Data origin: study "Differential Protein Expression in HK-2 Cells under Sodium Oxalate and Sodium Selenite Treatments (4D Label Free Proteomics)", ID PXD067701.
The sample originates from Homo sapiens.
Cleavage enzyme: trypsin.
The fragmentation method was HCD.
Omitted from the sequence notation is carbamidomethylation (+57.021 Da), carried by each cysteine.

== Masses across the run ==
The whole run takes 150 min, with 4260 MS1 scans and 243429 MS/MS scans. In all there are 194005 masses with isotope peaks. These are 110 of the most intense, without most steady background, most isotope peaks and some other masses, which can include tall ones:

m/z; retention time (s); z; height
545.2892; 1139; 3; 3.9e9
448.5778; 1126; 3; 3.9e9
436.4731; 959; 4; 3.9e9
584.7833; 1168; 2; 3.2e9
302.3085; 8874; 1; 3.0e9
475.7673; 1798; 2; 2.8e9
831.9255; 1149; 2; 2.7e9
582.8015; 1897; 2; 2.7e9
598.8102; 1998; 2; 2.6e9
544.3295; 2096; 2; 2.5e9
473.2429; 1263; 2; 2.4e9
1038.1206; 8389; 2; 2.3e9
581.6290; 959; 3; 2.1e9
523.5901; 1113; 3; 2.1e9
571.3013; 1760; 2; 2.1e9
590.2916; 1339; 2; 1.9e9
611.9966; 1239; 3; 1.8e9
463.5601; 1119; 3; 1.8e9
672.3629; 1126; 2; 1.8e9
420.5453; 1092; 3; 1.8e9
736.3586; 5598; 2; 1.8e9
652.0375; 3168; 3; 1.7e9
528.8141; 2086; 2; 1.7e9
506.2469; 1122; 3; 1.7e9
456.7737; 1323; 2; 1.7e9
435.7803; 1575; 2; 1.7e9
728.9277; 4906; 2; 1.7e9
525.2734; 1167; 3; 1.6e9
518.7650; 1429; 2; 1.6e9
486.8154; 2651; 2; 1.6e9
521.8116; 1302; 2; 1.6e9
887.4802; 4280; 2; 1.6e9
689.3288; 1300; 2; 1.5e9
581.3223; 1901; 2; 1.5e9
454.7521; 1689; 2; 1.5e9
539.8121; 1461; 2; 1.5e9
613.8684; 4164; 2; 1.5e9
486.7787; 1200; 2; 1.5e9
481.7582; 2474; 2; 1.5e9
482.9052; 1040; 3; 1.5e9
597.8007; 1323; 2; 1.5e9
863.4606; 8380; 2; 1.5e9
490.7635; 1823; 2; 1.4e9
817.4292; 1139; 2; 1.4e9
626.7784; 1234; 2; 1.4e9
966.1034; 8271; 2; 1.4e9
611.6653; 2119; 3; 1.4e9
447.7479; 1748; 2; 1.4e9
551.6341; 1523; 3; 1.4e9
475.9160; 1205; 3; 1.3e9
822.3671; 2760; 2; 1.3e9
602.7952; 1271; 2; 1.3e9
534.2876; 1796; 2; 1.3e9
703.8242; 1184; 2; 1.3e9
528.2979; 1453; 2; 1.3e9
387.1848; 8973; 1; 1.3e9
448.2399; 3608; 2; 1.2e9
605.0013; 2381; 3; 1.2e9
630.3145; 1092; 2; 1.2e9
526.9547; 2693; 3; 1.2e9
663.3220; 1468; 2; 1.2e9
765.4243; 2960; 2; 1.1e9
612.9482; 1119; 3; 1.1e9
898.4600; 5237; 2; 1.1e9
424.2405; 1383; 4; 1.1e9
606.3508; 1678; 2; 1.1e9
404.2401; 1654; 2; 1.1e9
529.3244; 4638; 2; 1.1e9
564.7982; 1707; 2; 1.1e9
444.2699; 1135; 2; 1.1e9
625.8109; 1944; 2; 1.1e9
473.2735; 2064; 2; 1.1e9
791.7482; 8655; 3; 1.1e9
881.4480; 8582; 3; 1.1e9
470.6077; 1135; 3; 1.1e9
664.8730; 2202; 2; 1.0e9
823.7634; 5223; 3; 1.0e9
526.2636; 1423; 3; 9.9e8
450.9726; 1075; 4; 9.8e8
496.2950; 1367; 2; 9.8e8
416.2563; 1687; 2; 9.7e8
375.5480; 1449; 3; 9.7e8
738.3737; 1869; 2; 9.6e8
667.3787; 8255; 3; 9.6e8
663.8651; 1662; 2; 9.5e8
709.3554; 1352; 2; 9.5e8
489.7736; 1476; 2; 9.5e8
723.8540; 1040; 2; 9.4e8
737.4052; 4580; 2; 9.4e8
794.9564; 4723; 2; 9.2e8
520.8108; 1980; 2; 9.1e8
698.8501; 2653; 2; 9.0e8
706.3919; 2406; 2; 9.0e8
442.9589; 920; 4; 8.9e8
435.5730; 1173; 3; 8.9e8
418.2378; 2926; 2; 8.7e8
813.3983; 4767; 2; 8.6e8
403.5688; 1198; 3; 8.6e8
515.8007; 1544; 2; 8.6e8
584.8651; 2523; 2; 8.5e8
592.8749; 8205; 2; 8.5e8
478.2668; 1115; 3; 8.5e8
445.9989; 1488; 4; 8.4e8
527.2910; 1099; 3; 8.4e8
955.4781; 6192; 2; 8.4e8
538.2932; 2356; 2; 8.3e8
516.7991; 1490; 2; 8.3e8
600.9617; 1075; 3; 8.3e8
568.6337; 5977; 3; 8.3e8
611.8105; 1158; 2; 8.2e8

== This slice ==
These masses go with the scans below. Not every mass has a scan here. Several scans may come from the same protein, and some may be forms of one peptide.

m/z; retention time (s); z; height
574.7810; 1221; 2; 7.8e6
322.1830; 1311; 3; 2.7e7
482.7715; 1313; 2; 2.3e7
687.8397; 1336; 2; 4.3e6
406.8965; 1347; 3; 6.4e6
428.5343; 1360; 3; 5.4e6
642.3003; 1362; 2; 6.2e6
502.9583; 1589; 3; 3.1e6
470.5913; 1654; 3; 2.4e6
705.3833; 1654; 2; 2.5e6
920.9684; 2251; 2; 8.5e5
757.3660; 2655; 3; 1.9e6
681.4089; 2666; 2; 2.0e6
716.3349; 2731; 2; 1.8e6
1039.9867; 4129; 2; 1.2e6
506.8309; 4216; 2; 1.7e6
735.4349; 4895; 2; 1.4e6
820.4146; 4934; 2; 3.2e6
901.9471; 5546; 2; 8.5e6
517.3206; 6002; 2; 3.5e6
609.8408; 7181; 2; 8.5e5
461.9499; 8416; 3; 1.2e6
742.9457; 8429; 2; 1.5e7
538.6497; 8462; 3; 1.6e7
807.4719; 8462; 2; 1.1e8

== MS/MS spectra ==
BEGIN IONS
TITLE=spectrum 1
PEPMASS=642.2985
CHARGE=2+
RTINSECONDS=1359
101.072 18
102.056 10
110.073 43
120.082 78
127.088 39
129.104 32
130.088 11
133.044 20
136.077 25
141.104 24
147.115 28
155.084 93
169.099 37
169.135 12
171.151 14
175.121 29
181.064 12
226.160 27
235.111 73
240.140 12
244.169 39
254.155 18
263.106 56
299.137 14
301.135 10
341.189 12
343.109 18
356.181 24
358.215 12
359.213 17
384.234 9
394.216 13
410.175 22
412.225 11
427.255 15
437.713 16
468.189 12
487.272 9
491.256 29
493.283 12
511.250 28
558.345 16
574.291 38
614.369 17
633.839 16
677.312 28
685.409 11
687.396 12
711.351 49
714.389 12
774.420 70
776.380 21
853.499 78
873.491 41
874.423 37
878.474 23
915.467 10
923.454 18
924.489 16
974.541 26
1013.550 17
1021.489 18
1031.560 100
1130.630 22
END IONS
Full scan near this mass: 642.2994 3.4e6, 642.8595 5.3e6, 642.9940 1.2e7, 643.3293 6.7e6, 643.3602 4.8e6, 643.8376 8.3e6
Top hit: DFFYHSENPK
Confidence in the match: near certain, 99%
Runners-up: none
Peak identities: 102.06 is immonium E | 110.07 is immonium H | 120.08 is immonium F | 129.10 is y1-H2O | 130.09 is y1-NH3 | 136.08 is immonium Y | 147.12 is y1 | 226.16 is y2-H2O | 235.11 is a2 | 244.17 is y2 | 263.11 is b2 | 341.19 is y3-NH3 | 356.18 is y6++ | 358.22 is y3 | 410.18 is b3 | 437.71 is y7++ | 468.19 is int HSEN | 511.25 is y8++ | 574.29 is y5 | 711.35 is y6 | 874.42 is y7 | 1021.49 is y8

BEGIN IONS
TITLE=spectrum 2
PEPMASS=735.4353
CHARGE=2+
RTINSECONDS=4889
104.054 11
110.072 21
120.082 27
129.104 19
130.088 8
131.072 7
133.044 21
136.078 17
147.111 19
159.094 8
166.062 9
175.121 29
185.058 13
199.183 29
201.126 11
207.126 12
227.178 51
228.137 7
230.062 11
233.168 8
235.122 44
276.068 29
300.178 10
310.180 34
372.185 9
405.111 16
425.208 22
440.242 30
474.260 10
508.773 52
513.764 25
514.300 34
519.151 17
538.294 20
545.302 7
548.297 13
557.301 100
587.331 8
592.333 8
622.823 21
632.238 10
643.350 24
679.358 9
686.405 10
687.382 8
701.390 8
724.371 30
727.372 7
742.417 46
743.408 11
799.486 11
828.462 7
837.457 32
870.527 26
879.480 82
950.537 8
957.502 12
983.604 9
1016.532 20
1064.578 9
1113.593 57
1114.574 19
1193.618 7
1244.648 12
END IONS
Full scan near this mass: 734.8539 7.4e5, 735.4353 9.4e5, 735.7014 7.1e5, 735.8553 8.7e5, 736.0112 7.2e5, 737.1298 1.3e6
Top hit: LTGNTIALVLGGGGAR
Confidence in the match: likely, 80%
Runners-up: none
Peak identities: 175.12 is y1 | 587.33 is y7 | 686.41 is y8 | 799.49 is y9 | 870.53 is y10 | 983.60 is y11

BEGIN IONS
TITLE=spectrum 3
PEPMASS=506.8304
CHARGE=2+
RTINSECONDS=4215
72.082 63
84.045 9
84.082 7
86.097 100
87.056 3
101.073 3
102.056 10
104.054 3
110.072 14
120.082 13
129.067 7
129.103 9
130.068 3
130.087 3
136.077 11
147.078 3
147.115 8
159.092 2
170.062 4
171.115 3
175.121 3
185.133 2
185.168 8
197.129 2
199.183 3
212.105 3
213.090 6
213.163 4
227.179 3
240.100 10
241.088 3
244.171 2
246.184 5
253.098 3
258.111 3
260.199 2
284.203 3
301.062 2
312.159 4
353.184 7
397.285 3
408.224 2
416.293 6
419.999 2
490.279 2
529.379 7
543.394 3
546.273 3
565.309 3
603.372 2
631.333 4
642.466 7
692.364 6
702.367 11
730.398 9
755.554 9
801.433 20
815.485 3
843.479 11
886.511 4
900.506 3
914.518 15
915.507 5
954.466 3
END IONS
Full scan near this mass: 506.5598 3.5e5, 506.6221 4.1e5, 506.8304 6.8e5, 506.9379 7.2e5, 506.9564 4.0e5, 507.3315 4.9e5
Top hit: EQLLLAVVK
Confidence in the match: near certain, 99%
Runners-up: none
Peak identities: 72.08 is immonium V | 84.05 is immonium E-H2O | 84.08 is immonium K-NH3 | 86.10 is immonium L/I | 101.07 is immonium Q | 102.06 is a1 | 129.10 is y1-H2O | 130.09 is y1-NH3 | 147.12 is y1 | 171.12 is int AV | 185.13 is int LA | 199.18 is int LL-CO | 227.18 is int LL | 240.10 is b2-H2O | 241.09 is b2-NH3 | 246.18 is y2 | 258.11 is b2 | 284.20 is int LAV | 353.18 is b3-H2O | 397.29 is int LLAV | 416.29 is y4 | 529.38 is y5 | 642.47 is y6 | 755.55 is y7

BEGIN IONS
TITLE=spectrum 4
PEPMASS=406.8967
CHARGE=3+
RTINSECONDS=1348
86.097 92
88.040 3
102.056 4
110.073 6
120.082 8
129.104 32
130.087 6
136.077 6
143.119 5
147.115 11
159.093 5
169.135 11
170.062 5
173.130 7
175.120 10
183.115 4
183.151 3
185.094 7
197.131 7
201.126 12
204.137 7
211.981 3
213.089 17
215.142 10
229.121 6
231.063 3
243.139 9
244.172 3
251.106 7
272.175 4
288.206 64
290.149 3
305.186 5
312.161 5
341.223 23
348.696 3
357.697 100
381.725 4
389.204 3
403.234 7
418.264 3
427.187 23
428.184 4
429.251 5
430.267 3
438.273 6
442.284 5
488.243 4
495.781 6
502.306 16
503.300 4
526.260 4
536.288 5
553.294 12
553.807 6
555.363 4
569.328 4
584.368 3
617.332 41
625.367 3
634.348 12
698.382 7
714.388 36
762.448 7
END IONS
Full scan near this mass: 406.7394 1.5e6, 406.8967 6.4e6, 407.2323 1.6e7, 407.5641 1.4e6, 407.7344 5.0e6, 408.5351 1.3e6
Top hit: LDDLKSELTGK
Confidence in the match: near certain, 98%
Runners-up: none
Peak identities: 86.10 is immonium L/I | 88.04 is immonium D | 102.06 is immonium E | 129.10 is y1-H2O | 130.09 is y1-NH3 | 147.12 is y1 | 201.13 is a2 | 204.14 is y2 | 229.12 is b2 | 305.19 is y3 | 381.73 is y7++ | 418.26 is y4 | 438.27 is y8++ | 495.78 is y9++ | 553.29 is y10++ | 617.33 is y6-NH3 | 634.35 is y6 | 762.45 is y7

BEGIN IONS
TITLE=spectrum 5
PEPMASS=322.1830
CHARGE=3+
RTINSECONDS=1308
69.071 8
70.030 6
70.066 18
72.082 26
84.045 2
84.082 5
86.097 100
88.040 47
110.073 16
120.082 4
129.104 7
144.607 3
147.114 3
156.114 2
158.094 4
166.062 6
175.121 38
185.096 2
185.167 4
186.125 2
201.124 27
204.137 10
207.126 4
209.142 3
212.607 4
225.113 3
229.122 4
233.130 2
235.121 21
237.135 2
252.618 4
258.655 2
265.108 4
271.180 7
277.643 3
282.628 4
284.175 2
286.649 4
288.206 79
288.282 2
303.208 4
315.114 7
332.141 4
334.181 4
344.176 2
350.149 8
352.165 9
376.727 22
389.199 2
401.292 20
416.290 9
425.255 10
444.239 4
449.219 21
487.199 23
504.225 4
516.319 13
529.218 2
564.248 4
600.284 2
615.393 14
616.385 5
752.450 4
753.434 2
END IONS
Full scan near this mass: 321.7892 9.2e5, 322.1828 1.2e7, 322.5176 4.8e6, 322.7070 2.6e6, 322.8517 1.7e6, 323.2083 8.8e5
Top hit: DPHVDIIR
Confidence in the match: near certain, 99%
Runners-up: none
Peak identities: 70.07 is immonium P | 72.08 is immonium V | 86.10 is immonium L/I | 88.04 is a1 | 110.07 is immonium H | 144.61 is y2++ | 158.09 is y1-NH3 | 175.12 is y1 | 185.10 is a2 | 201.12 is int DI-CO | 207.13 is int PH-CO | 209.14 is int HV-CO | 225.11 is b4++ | 229.12 is int DI | 235.12 is int PH | 237.14 is int HV | 271.18 is y2-NH3 | 282.63 is b5++ | 288.21 is y2 | 332.14 is b3-H2O | 350.15 is b3 | 352.17 is int HVD | 376.73 is y6++ | 401.29 is y3 | 425.26 is y7++ | 449.22 is b4 | 516.32 is y4 | 564.25 is b5 | 615.39 is y5 | 752.45 is y6

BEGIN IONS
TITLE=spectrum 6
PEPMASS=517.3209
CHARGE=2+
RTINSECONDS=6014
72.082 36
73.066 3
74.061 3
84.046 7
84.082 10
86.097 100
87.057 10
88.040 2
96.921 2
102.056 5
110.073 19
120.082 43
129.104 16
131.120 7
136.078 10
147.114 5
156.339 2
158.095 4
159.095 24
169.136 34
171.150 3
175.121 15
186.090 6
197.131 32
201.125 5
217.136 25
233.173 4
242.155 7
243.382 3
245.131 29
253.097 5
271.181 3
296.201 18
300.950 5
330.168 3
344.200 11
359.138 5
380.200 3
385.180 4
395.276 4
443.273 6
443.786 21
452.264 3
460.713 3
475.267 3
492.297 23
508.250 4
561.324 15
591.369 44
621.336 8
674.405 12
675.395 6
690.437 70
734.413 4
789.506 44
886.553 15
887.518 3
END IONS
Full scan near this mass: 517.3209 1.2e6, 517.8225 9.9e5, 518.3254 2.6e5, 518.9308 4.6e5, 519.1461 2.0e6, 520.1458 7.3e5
Top hit: FPVVVGFIR
Confidence in the match: near certain, 99%
Runners-up: none
Peak identities: 72.08 is immonium V | 86.10 is immonium L/I | 120.08 is immonium F | 158.10 is y1-NH3 | 169.14 is int PV-CO | 175.12 is y1 | 197.13 is int PV | 217.14 is a2 | 245.13 is b2 | 271.18 is y2-NH3 | 296.20 is int PVV | 344.20 is b3 | 443.27 is b4 | 443.79 is y8++ | 475.27 is y4-NH3 | 492.30 is y4 | 591.37 is y5 | 690.44 is y6 | 789.51 is y7 | 886.55 is y8

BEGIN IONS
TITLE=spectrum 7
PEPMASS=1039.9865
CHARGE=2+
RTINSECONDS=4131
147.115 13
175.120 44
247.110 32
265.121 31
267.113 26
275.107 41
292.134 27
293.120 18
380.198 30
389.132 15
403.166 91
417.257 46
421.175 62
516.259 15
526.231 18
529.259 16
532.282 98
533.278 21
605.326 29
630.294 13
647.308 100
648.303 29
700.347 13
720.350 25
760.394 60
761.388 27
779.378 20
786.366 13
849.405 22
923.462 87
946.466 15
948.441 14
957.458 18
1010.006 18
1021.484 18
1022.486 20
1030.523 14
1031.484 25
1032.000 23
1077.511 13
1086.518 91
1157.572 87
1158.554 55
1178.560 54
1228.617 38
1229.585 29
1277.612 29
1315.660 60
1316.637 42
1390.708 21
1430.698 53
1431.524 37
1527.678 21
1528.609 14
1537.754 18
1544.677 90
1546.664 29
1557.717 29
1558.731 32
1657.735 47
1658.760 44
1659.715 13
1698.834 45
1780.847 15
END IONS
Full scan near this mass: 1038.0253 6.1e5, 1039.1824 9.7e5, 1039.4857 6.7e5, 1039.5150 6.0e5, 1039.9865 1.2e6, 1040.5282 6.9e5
Top hit: EYQLNDSASYYLNDLDR
Confidence in the match: very likely, 90%
Runners-up: none
Peak identities: 175.12 is y1 | 265.12 is a2 | 275.11 is b2-H2O | 293.12 is b2 | 403.17 is b3-H2O | 421.18 is b3 | 630.29 is b5-H2O | 648.30 is b5 | 1158.55 is y9 | 1229.59 is y10 | 1316.64 is y11 | 1527.68 is y13-H2O | 1544.68 is b13-NH3 | 1658.76 is y14

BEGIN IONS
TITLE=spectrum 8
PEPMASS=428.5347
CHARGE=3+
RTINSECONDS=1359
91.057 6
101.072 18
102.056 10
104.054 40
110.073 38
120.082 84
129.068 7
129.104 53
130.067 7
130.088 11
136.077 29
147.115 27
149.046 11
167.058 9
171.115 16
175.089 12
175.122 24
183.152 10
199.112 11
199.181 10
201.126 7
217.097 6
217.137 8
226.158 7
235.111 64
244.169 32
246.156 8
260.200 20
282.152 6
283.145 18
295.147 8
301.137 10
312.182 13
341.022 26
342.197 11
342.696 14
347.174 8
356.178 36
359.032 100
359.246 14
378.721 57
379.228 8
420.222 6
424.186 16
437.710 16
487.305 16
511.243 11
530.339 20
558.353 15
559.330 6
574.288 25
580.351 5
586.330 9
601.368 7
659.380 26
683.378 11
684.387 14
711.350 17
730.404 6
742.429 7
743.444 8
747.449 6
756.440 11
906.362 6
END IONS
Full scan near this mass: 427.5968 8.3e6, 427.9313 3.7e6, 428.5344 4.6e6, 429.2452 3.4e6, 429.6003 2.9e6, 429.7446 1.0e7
The same neutral mass as scan 1, at another charge and at about the same time. Shared peaks include scan 1's y1, y2, y5, y6, y6++, y7++ and y8++.
Top hit: DFFYHSENPK
Confidence in the match: near certain, 99%
Runners-up: none
Peak identities: 102.06 is immonium E | 110.07 is immonium H | 120.08 is immonium F | 129.10 is y1-H2O | 130.09 is y1-NH3 | 136.08 is immonium Y | 147.12 is y1 | 226.16 is y2-H2O | 235.11 is a2 | 244.17 is y2 | 347.17 is y6-H2O++ | 356.18 is y6++ | 437.71 is y7++ | 511.24 is y8++ | 574.29 is y5 | 711.35 is y6

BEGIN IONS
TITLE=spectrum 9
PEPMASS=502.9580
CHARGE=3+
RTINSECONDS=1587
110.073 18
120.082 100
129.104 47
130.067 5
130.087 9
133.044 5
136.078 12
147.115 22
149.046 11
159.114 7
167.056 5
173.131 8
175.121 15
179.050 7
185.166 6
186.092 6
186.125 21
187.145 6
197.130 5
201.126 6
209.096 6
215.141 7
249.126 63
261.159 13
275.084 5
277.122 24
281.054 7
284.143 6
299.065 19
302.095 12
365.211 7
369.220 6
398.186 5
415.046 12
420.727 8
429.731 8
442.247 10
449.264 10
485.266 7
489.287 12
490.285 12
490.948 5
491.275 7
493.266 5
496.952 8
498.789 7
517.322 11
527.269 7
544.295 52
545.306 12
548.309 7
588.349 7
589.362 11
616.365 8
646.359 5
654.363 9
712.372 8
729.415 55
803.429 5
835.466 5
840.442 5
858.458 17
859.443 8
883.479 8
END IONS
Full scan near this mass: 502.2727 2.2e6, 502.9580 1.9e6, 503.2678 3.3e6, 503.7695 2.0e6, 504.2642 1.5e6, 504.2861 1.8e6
Top hit: QPSVVLSAAHTVAAR
Confidence in the match: toss-up, 45%
Runners-up: none
Peak identities: 110.07 is immonium H | 175.12 is y1 | 209.10 is b2-NH3 | 442.25 is y9++ | 496.95 is precursor-H2O+++ | 498.79 is y10++ | 517.32 is y5 | 548.31 is y11++ | 654.36 is y6 | 835.47 is b9-H2O | 883.48 is y9

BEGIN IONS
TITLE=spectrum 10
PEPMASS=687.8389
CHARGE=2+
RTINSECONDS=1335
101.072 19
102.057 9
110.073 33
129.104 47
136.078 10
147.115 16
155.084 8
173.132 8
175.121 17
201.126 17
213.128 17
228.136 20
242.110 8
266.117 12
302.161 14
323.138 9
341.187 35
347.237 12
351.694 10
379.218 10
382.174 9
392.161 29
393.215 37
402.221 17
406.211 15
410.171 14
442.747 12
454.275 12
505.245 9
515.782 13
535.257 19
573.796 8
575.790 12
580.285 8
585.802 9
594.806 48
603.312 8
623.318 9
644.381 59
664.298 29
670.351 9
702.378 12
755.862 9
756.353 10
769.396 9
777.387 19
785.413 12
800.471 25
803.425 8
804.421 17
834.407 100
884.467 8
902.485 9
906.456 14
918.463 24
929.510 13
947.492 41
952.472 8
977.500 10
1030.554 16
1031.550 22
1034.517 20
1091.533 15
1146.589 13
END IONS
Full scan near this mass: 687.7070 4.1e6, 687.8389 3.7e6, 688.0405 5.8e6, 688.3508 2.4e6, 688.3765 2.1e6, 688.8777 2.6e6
Top hit: EGPGSLGLEESGSR
Confidence in the match: near certain, 99%
Runners-up: none
Peak identities: 102.06 is a1 | 175.12 is y1 | 266.12 is b3-H2O | 323.14 is b4-H2O | 406.21 is y4 | 410.17 is b5-H2O | 535.26 is y5 | 580.29 is b7-H2O | 585.80 is y12-H2O++ | 594.81 is y12++ | 623.32 is y13++ | 664.30 is y6 | 777.39 is y7 | 834.41 is y8 | 947.49 is y9 | 1034.52 is y10 | 1091.53 is y11

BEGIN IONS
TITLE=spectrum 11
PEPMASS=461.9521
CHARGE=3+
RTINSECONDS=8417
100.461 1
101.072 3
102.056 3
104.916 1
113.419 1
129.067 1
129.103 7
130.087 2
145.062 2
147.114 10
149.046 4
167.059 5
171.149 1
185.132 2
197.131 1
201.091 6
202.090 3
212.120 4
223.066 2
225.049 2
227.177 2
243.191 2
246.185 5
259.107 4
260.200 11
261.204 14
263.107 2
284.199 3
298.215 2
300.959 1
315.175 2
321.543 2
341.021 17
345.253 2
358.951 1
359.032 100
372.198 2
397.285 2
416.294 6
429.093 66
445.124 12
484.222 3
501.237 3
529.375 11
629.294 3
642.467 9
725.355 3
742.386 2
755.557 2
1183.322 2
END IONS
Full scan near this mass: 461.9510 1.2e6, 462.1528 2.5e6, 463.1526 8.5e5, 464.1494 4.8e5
Compared with scan 3, this peptide measures about 371.19 Da heavier. The peaks in common include that scan's y1, y2, y4, y5, y6 and y7. Moved by the same mass: that scan's b2 to 629.29 (b6 here).
Top hit: SGNLEQLLLAVVK
Confidence in the match: near certain, 99%
Runners-up: none
Peak identities: 101.07 is immonium Q | 102.06 is immonium E | 129.10 is y1-H2O | 130.09 is y1-NH3 | 145.06 is b2 | 147.11 is y1 | 246.19 is y2 | 259.11 is b3 | 345.25 is y3 | 372.20 is b4 | 416.29 is y4 | 501.24 is b5 | 529.38 is y5 | 629.29 is b6 | 642.47 is y6 | 725.36 is b7-NH3 | 742.39 is b7 | 755.56 is y7

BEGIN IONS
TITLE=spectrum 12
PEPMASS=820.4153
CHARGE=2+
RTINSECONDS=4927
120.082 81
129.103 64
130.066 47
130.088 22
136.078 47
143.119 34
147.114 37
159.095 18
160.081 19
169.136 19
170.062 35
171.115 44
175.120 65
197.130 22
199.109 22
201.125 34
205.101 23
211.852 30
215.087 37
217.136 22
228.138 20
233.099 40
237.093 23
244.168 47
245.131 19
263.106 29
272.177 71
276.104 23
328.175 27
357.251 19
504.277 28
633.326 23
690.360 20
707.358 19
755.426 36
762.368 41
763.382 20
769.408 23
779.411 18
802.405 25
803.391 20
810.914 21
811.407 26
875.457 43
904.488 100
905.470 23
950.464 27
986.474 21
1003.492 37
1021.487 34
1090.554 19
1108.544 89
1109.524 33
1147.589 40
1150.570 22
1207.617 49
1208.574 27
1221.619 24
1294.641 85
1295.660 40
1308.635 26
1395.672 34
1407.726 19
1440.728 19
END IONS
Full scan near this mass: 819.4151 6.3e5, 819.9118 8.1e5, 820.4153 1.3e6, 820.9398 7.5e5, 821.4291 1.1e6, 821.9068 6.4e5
Top hit: MTISGFQIEETIDR
Confidence in the match: near certain, 99%
Runners-up: none
Peak identities: 120.08 is immonium F | 175.12 is y1 | 205.10 is a2 | 215.09 is b2-H2O | 233.10 is b2 | 328.18 is b3-H2O | 504.28 is y4 | 633.33 is y5 | 762.37 is y6 | 811.41 is precursor-H2O++ | 875.46 is y7 | 986.47 is y8-NH3 | 1150.57 is y9 | 1207.62 is y10 | 1294.64 is y11 | 1407.73 is y12

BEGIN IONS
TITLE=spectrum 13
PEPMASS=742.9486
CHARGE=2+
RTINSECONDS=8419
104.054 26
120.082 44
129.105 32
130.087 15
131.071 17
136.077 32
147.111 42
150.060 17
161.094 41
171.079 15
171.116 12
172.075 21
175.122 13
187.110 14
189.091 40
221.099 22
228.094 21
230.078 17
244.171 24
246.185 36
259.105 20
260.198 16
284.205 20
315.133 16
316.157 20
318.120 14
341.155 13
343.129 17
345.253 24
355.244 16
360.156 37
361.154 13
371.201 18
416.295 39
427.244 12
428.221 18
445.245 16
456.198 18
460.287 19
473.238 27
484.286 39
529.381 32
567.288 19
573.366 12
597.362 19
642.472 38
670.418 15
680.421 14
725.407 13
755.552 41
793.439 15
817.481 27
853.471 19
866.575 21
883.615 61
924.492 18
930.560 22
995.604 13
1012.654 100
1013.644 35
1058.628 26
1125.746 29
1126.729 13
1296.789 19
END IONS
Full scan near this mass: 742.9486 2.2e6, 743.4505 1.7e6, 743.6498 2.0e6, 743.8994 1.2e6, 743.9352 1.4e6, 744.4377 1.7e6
Relative to scan 11, this peptide measures about 101.05 Da heavier. Shared peaks include that scan's y1, y2, y3, y4, y5, y6 and y7. Shifted by that mass: scan 11's b3 to 360.16 (b4 here), b4 to 473.24 (b5 here).
Top hit: TSGNLEQLLLAVVK
Confidence in the match: near certain, 99%
Runners-up: none
Peak identities: 129.11 is y1-H2O | 130.09 is y1-NH3 | 147.11 is y1 | 161.09 is a2 | 171.08 is b2-H2O | 189.09 is b2 | 228.09 is b3-H2O | 246.19 is y2 | 259.11 is int SGN | 343.13 is b4-NH3 | 345.25 is y3 | 360.16 is b4 | 416.30 is y4 | 445.25 is a5 | 473.24 is b5 | 484.29 is int LEQL | 529.38 is y5 | 642.47 is y6 | 755.55 is y7 | 866.58 is y8-NH3 | 883.62 is y8 | 995.60 is y9-NH3 | 1012.65 is y9 | 1125.75 is y10 | 1296.79 is y12

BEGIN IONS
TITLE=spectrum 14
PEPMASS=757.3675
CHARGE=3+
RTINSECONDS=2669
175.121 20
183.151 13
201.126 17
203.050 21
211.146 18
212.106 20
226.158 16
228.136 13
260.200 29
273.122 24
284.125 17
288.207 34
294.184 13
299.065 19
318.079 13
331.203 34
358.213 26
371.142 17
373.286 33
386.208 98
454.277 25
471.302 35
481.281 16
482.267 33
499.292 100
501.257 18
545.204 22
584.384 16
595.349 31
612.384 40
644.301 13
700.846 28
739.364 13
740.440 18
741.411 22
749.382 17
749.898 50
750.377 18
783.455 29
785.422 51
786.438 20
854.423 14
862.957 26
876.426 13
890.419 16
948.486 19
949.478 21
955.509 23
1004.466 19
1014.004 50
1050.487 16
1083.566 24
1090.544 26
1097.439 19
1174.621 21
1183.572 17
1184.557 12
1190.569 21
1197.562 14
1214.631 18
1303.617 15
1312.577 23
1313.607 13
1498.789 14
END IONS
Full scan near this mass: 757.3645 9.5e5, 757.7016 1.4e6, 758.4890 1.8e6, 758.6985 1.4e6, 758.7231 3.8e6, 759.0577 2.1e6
Top hit: GDFFYHSENPKYPEVGDLR
Confidence in the match: very likely, 90%
Runners-up: none
Peak identities: 175.12 is y1 | 288.21 is y2 | 386.21 is y3-NH3 | 785.42 is y7 | 948.49 is y8 | 1097.44 is b9

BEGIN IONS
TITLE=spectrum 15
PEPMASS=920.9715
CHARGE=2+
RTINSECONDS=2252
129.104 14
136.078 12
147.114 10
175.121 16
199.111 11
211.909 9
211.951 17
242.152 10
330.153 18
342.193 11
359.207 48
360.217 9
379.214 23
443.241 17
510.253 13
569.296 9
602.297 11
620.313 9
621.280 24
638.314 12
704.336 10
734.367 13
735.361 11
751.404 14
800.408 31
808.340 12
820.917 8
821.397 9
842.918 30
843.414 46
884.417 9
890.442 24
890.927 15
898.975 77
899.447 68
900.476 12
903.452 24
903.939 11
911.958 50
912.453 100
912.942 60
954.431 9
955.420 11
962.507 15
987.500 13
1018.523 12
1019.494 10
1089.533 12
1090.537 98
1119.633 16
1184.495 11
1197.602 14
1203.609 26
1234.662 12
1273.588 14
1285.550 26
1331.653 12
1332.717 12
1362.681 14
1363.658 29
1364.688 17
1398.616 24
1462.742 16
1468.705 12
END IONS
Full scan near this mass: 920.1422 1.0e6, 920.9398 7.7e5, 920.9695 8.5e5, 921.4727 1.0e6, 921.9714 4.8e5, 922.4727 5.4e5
Top hit: QLMHQLPIYDQDPSR
Confidence in the match: near certain, 99%
Runners-up: none
Peak identities: 136.08 is immonium Y | 175.12 is y1 | 242.15 is b2 | 359.21 is y3 | 379.21 is int HQL | 510.25 is b4 | 602.30 is y5 | 620.31 is b10++ | 621.28 is b5-NH3 | 638.31 is b5 | 734.37 is b6-NH3 | 751.40 is b6 | 911.96 is precursor-H2O++ | 912.45 is precursor-NH3++ | 1090.54 is y9 | 1203.61 is y10 | 1331.65 is y11 | 1468.71 is y12

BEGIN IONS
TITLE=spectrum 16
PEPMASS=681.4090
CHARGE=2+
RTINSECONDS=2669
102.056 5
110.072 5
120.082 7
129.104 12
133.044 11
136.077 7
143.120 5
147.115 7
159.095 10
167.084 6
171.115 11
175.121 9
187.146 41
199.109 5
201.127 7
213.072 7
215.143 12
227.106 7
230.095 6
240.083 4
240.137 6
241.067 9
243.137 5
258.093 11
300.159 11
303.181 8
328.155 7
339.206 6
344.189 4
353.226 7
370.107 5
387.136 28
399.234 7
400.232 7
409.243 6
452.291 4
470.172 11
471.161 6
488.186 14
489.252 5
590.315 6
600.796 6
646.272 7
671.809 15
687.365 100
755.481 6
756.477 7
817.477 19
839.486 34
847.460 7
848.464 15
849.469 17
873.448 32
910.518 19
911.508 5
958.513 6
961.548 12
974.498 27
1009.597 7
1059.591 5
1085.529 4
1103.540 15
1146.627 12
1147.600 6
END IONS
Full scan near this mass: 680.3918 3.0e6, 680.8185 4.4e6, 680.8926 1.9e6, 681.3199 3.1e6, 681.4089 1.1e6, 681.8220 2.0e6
Top hit: LPAAVAPAGPASLAR
Confidence in the match: likely, 80%
Runners-up: none
Peak identities: 175.12 is y1 | 353.23 is b4 | 452.29 is b5 | 839.49 is y9 | 910.52 is y10 | 1009.60 is y11

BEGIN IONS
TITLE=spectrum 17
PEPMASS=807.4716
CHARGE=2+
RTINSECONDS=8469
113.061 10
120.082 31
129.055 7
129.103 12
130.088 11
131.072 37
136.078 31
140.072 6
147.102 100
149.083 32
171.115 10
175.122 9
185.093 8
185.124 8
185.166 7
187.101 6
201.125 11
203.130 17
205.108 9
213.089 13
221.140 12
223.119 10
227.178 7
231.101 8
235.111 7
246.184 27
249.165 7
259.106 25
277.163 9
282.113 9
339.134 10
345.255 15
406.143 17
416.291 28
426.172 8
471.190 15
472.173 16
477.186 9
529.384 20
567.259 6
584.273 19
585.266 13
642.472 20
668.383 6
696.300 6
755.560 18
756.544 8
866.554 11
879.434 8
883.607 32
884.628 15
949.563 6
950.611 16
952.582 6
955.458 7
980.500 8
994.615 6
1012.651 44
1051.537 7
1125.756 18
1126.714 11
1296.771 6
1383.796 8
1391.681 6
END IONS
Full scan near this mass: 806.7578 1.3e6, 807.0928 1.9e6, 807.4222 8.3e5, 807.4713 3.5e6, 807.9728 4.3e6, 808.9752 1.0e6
Relative to scan 13, the neutral mass is about 129.05 Da heavier. The peaks in common include that scan's y3, y4, y5, y6, y7, y8, y9 and y10.
Top hit: ETSGNLEQLLLAVVK
Confidence in the match: near certain, 99%
Runners-up: none
Peak identities: 129.10 is y1-H2O | 130.09 is y1-NH3 | 213.09 is b2-H2O | 231.10 is b2 | 246.18 is y2 | 259.11 is int SGN | 345.26 is y3 | 416.29 is y4 | 471.19 is b5-H2O | 472.17 is b5-NH3 | 529.38 is y5 | 584.27 is b6-H2O | 585.27 is b6-NH3 | 642.47 is y6 | 755.56 is y7 | 883.61 is y8 | 955.46 is b9-NH3 | 1012.65 is y9 | 1125.76 is y10

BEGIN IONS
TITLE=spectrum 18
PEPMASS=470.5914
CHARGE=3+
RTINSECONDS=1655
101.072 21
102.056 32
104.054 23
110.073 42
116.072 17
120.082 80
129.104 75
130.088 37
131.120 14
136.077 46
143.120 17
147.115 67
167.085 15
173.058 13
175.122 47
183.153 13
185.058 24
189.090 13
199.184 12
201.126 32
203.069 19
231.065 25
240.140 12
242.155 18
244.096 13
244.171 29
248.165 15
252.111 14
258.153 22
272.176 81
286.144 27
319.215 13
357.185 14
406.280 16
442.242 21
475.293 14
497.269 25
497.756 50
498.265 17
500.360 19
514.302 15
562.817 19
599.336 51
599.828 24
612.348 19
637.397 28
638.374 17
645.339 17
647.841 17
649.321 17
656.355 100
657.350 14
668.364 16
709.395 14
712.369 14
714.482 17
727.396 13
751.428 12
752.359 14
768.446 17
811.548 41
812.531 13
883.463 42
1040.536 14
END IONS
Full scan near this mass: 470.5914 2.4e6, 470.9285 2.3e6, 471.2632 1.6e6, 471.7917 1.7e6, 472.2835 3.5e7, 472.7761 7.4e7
Top hit: DGIIQDGVHNITK
Confidence in the match: near certain, 99%
Runners-up: none
Peak identities: 101.07 is immonium Q | 110.07 is immonium H | 116.07 is y2-NH3++ | 129.10 is y1-H2O | 130.09 is y1-NH3 | 147.12 is y1 | 173.06 is b2 | 248.17 is y2 | 258.15 is a3 | 286.14 is b3 | 442.24 is y8++ | 475.29 is y4 | 497.27 is y9-H2O++ | 497.76 is y9-NH3++ | 562.82 is y10++ | 612.35 is y5 | 751.43 is y7-NH3 | 768.45 is y7 | 883.46 is y8

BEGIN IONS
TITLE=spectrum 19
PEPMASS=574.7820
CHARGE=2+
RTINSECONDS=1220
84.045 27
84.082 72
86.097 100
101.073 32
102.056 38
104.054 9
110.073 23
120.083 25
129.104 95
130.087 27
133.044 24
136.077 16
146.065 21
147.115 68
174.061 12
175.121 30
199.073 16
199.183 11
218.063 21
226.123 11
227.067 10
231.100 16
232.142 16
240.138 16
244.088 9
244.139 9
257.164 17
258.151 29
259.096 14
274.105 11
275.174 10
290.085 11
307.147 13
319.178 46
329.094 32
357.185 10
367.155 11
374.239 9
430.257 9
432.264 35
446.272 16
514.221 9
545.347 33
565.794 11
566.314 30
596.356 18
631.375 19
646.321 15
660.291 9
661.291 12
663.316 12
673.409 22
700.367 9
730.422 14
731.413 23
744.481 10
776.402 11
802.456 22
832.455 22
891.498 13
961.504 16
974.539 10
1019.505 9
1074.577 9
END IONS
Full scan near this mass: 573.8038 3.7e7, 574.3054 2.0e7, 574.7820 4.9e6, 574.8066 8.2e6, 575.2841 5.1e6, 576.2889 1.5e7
Top hit: EGCEQLLSGR
Confidence in the match: near certain, 99%
Runners-up: none
Peak identities: 84.05 is immonium E-H2O | 86.10 is immonium L/I | 101.07 is immonium Q | 102.06 is a1 | 133.04 is immonium C(cam) | 175.12 is y1 | 232.14 is y2 | 240.14 is int LSG-H2O | 258.15 is int LSG | 319.18 is y3 | 329.09 is b3-H2O | 432.26 is y4 | 545.35 is y5 | 673.41 is y6 | 802.46 is y7 | 1019.51 is y9

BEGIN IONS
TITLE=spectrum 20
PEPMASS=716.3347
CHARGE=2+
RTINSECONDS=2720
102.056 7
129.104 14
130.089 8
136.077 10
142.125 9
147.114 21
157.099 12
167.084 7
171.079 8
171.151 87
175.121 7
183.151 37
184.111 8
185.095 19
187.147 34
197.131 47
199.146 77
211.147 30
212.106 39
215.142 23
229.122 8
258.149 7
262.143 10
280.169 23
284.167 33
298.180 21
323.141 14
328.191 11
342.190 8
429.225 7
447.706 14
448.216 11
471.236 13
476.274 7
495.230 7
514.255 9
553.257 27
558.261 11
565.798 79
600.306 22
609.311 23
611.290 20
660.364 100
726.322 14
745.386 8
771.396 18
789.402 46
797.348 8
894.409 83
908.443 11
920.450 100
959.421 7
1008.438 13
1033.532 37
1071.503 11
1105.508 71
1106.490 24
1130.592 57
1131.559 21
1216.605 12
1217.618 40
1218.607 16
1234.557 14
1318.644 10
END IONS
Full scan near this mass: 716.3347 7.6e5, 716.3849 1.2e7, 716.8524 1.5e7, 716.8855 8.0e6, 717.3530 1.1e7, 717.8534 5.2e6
Top hit: DSASYYLNDLDR
Confidence in the match: toss-up, 50%
Runners-up: none
Peak identities: 136.08 is immonium Y | 175.12 is y1 | 745.39 is y6 | 908.44 is y7 | 1071.50 is y8

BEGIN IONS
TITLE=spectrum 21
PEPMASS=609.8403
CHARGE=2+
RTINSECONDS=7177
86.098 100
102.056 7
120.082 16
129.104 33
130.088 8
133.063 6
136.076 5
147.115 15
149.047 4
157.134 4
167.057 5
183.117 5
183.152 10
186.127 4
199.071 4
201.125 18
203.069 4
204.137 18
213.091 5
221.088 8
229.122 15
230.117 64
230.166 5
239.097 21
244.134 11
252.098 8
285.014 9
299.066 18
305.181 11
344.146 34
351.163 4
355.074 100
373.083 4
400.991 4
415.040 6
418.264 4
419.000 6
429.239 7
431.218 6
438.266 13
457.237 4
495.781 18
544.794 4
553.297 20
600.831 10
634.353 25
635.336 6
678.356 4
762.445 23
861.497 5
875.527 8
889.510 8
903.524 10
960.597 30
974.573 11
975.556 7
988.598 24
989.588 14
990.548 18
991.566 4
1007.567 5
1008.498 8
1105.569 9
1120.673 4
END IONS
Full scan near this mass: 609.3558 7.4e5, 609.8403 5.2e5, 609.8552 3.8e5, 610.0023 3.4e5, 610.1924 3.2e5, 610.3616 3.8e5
The same neutral mass as scan 4, in a different charge state, but 97 min later. Recurring here: that scan's y2, y3, y4, y6, y7, y8++, y9++ and y10++.
Top hit: LDDLKSELTGK
Confidence in the match: near certain, 99%
Runners-up: none
Peak identities: 86.10 is immonium L/I | 102.06 is immonium E | 129.10 is y1-H2O | 130.09 is y1-NH3 | 147.12 is y1 | 186.13 is y2-H2O | 201.13 is a2 | 204.14 is y2 | 229.12 is b2 | 305.18 is y3 | 344.15 is b3 | 418.26 is y4 | 429.24 is a4 | 431.22 is int SELT | 438.27 is y8++ | 457.24 is b4 | 495.78 is y9++ | 553.30 is y10++ | 600.83 is precursor-H2O++ | 634.35 is y6 | 762.45 is y7 | 875.53 is y8 | 990.55 is y9 | 1105.57 is y10

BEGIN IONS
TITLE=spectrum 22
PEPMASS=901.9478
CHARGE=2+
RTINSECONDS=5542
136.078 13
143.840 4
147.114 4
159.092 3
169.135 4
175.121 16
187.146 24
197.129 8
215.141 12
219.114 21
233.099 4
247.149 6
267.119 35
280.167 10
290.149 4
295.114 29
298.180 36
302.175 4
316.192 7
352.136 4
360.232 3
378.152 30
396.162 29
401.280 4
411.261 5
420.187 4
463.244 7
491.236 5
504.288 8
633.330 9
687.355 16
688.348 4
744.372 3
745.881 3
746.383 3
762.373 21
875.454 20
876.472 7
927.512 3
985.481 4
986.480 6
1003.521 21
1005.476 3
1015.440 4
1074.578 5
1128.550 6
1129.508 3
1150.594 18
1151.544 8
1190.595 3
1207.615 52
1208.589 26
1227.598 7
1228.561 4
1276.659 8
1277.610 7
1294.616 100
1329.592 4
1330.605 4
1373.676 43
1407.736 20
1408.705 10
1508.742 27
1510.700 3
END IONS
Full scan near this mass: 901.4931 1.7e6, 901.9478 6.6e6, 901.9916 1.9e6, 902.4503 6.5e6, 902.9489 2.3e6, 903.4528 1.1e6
Against scan 12, the neutral mass is about 163.07 Da heavier. The peaks in common include scan 12's y4, y5, y6, y7, y9, y10, y11 and y12. Shifted by that mass: that scan's b2 to 396.16 (b3 here).
Top hit: YMTISGFQIEETIDR
Confidence in the match: near certain, 99%
Runners-up: none
Peak identities: 136.08 is immonium Y | 175.12 is y1 | 187.15 is int TI-CO | 197.13 is int TI-H2O | 215.14 is int TI | 233.10 is int MT | 267.12 is a2 | 290.15 is y2 | 295.11 is b2 | 302.18 is int TIS | 378.15 is b3-H2O | 396.16 is b3 | 491.24 is b4-H2O | 504.29 is y4 | 633.33 is y5 | 744.37 is y6-H2O | 745.88 is y13-H2O++ | 746.38 is y13-NH3++ | 762.37 is y6 | 875.45 is y7 | 986.48 is y8-NH3 | 1003.52 is y8 | 1150.59 is y9 | 1190.60 is y10-NH3 | 1207.62 is y10 | 1277.61 is y11-NH3 | 1294.62 is y11 | 1407.74 is y12 | 1508.74 is y13

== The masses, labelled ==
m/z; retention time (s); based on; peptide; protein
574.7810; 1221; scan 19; EGCEQLLSGR; LMCD1
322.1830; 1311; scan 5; DPHVDIIR; TMEM43
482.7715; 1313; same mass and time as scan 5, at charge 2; DPHVDIIR; TMEM43
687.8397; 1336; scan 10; EGPGSLGLEESGSR; PPP1R8
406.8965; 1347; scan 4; LDDLKSELTGK; ANXA5
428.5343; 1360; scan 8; DFFYHSENPK; TMEM43
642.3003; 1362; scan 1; DFFYHSENPK; TMEM43
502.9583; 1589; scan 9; QPSVVLSAAHTVAAR (only a guess); PNPLA6, if the peptide is right
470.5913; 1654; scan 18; DGIIQDGVHNITK; SUPV3L1
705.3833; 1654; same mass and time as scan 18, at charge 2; DGIIQDGVHNITK; SUPV3L1
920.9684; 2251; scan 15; QLMHQLPIYDQDPSR; LMCD1
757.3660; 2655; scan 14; GDFFYHSENPKYPEVGDLR; TMEM43
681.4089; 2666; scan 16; LPAAVAPAGPASLAR (uncertain); PGLS, if the peptide is right
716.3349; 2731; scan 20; DSASYYLNDLDR (only a guess); GNAI3, if the peptide is right
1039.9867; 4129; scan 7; EYQLNDSASYYLNDLDR; GNAI3
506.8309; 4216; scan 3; EQLLLAVVK; ANXA5
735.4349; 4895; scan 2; LTGNTIALVLGGGGAR (uncertain); PNPLA6, if the peptide is right
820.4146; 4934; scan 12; MTISGFQIEETIDR; ANXA5
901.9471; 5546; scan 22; YMTISGFQIEETIDR; ANXA5
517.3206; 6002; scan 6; FPVVVGFIR; GOLT1B
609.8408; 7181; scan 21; LDDLKSELTGK; ANXA5
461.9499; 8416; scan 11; SGNLEQLLLAVVK; ANXA5
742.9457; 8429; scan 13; TSGNLEQLLLAVVK; ANXA5
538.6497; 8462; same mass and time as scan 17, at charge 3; ETSGNLEQLLLAVVK; ANXA5
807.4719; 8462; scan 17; ETSGNLEQLLLAVVK; ANXA5

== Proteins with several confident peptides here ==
- Scans 1, 5, 8 and 14: 3 peptides of Transmembrane protein 43 (TMEM43, Q9BTV4). These scans cover residues 213-220 and 222-240 of its 400 residues.
- Scans 3, 4, 11, 12, 13, 17, 21 and 22: 7 peptides of Annexin A5 (ANXA5, P08758). These scans cover residues 66-76 and 213-242 of its 320 residues.
- Scans 15 and 19: 2 peptides of LIM and cysteine-rich domains protein 1 (LMCD1, Q9NZU5). These scans cover residues 156-170 and 336-345 of its 365 residues.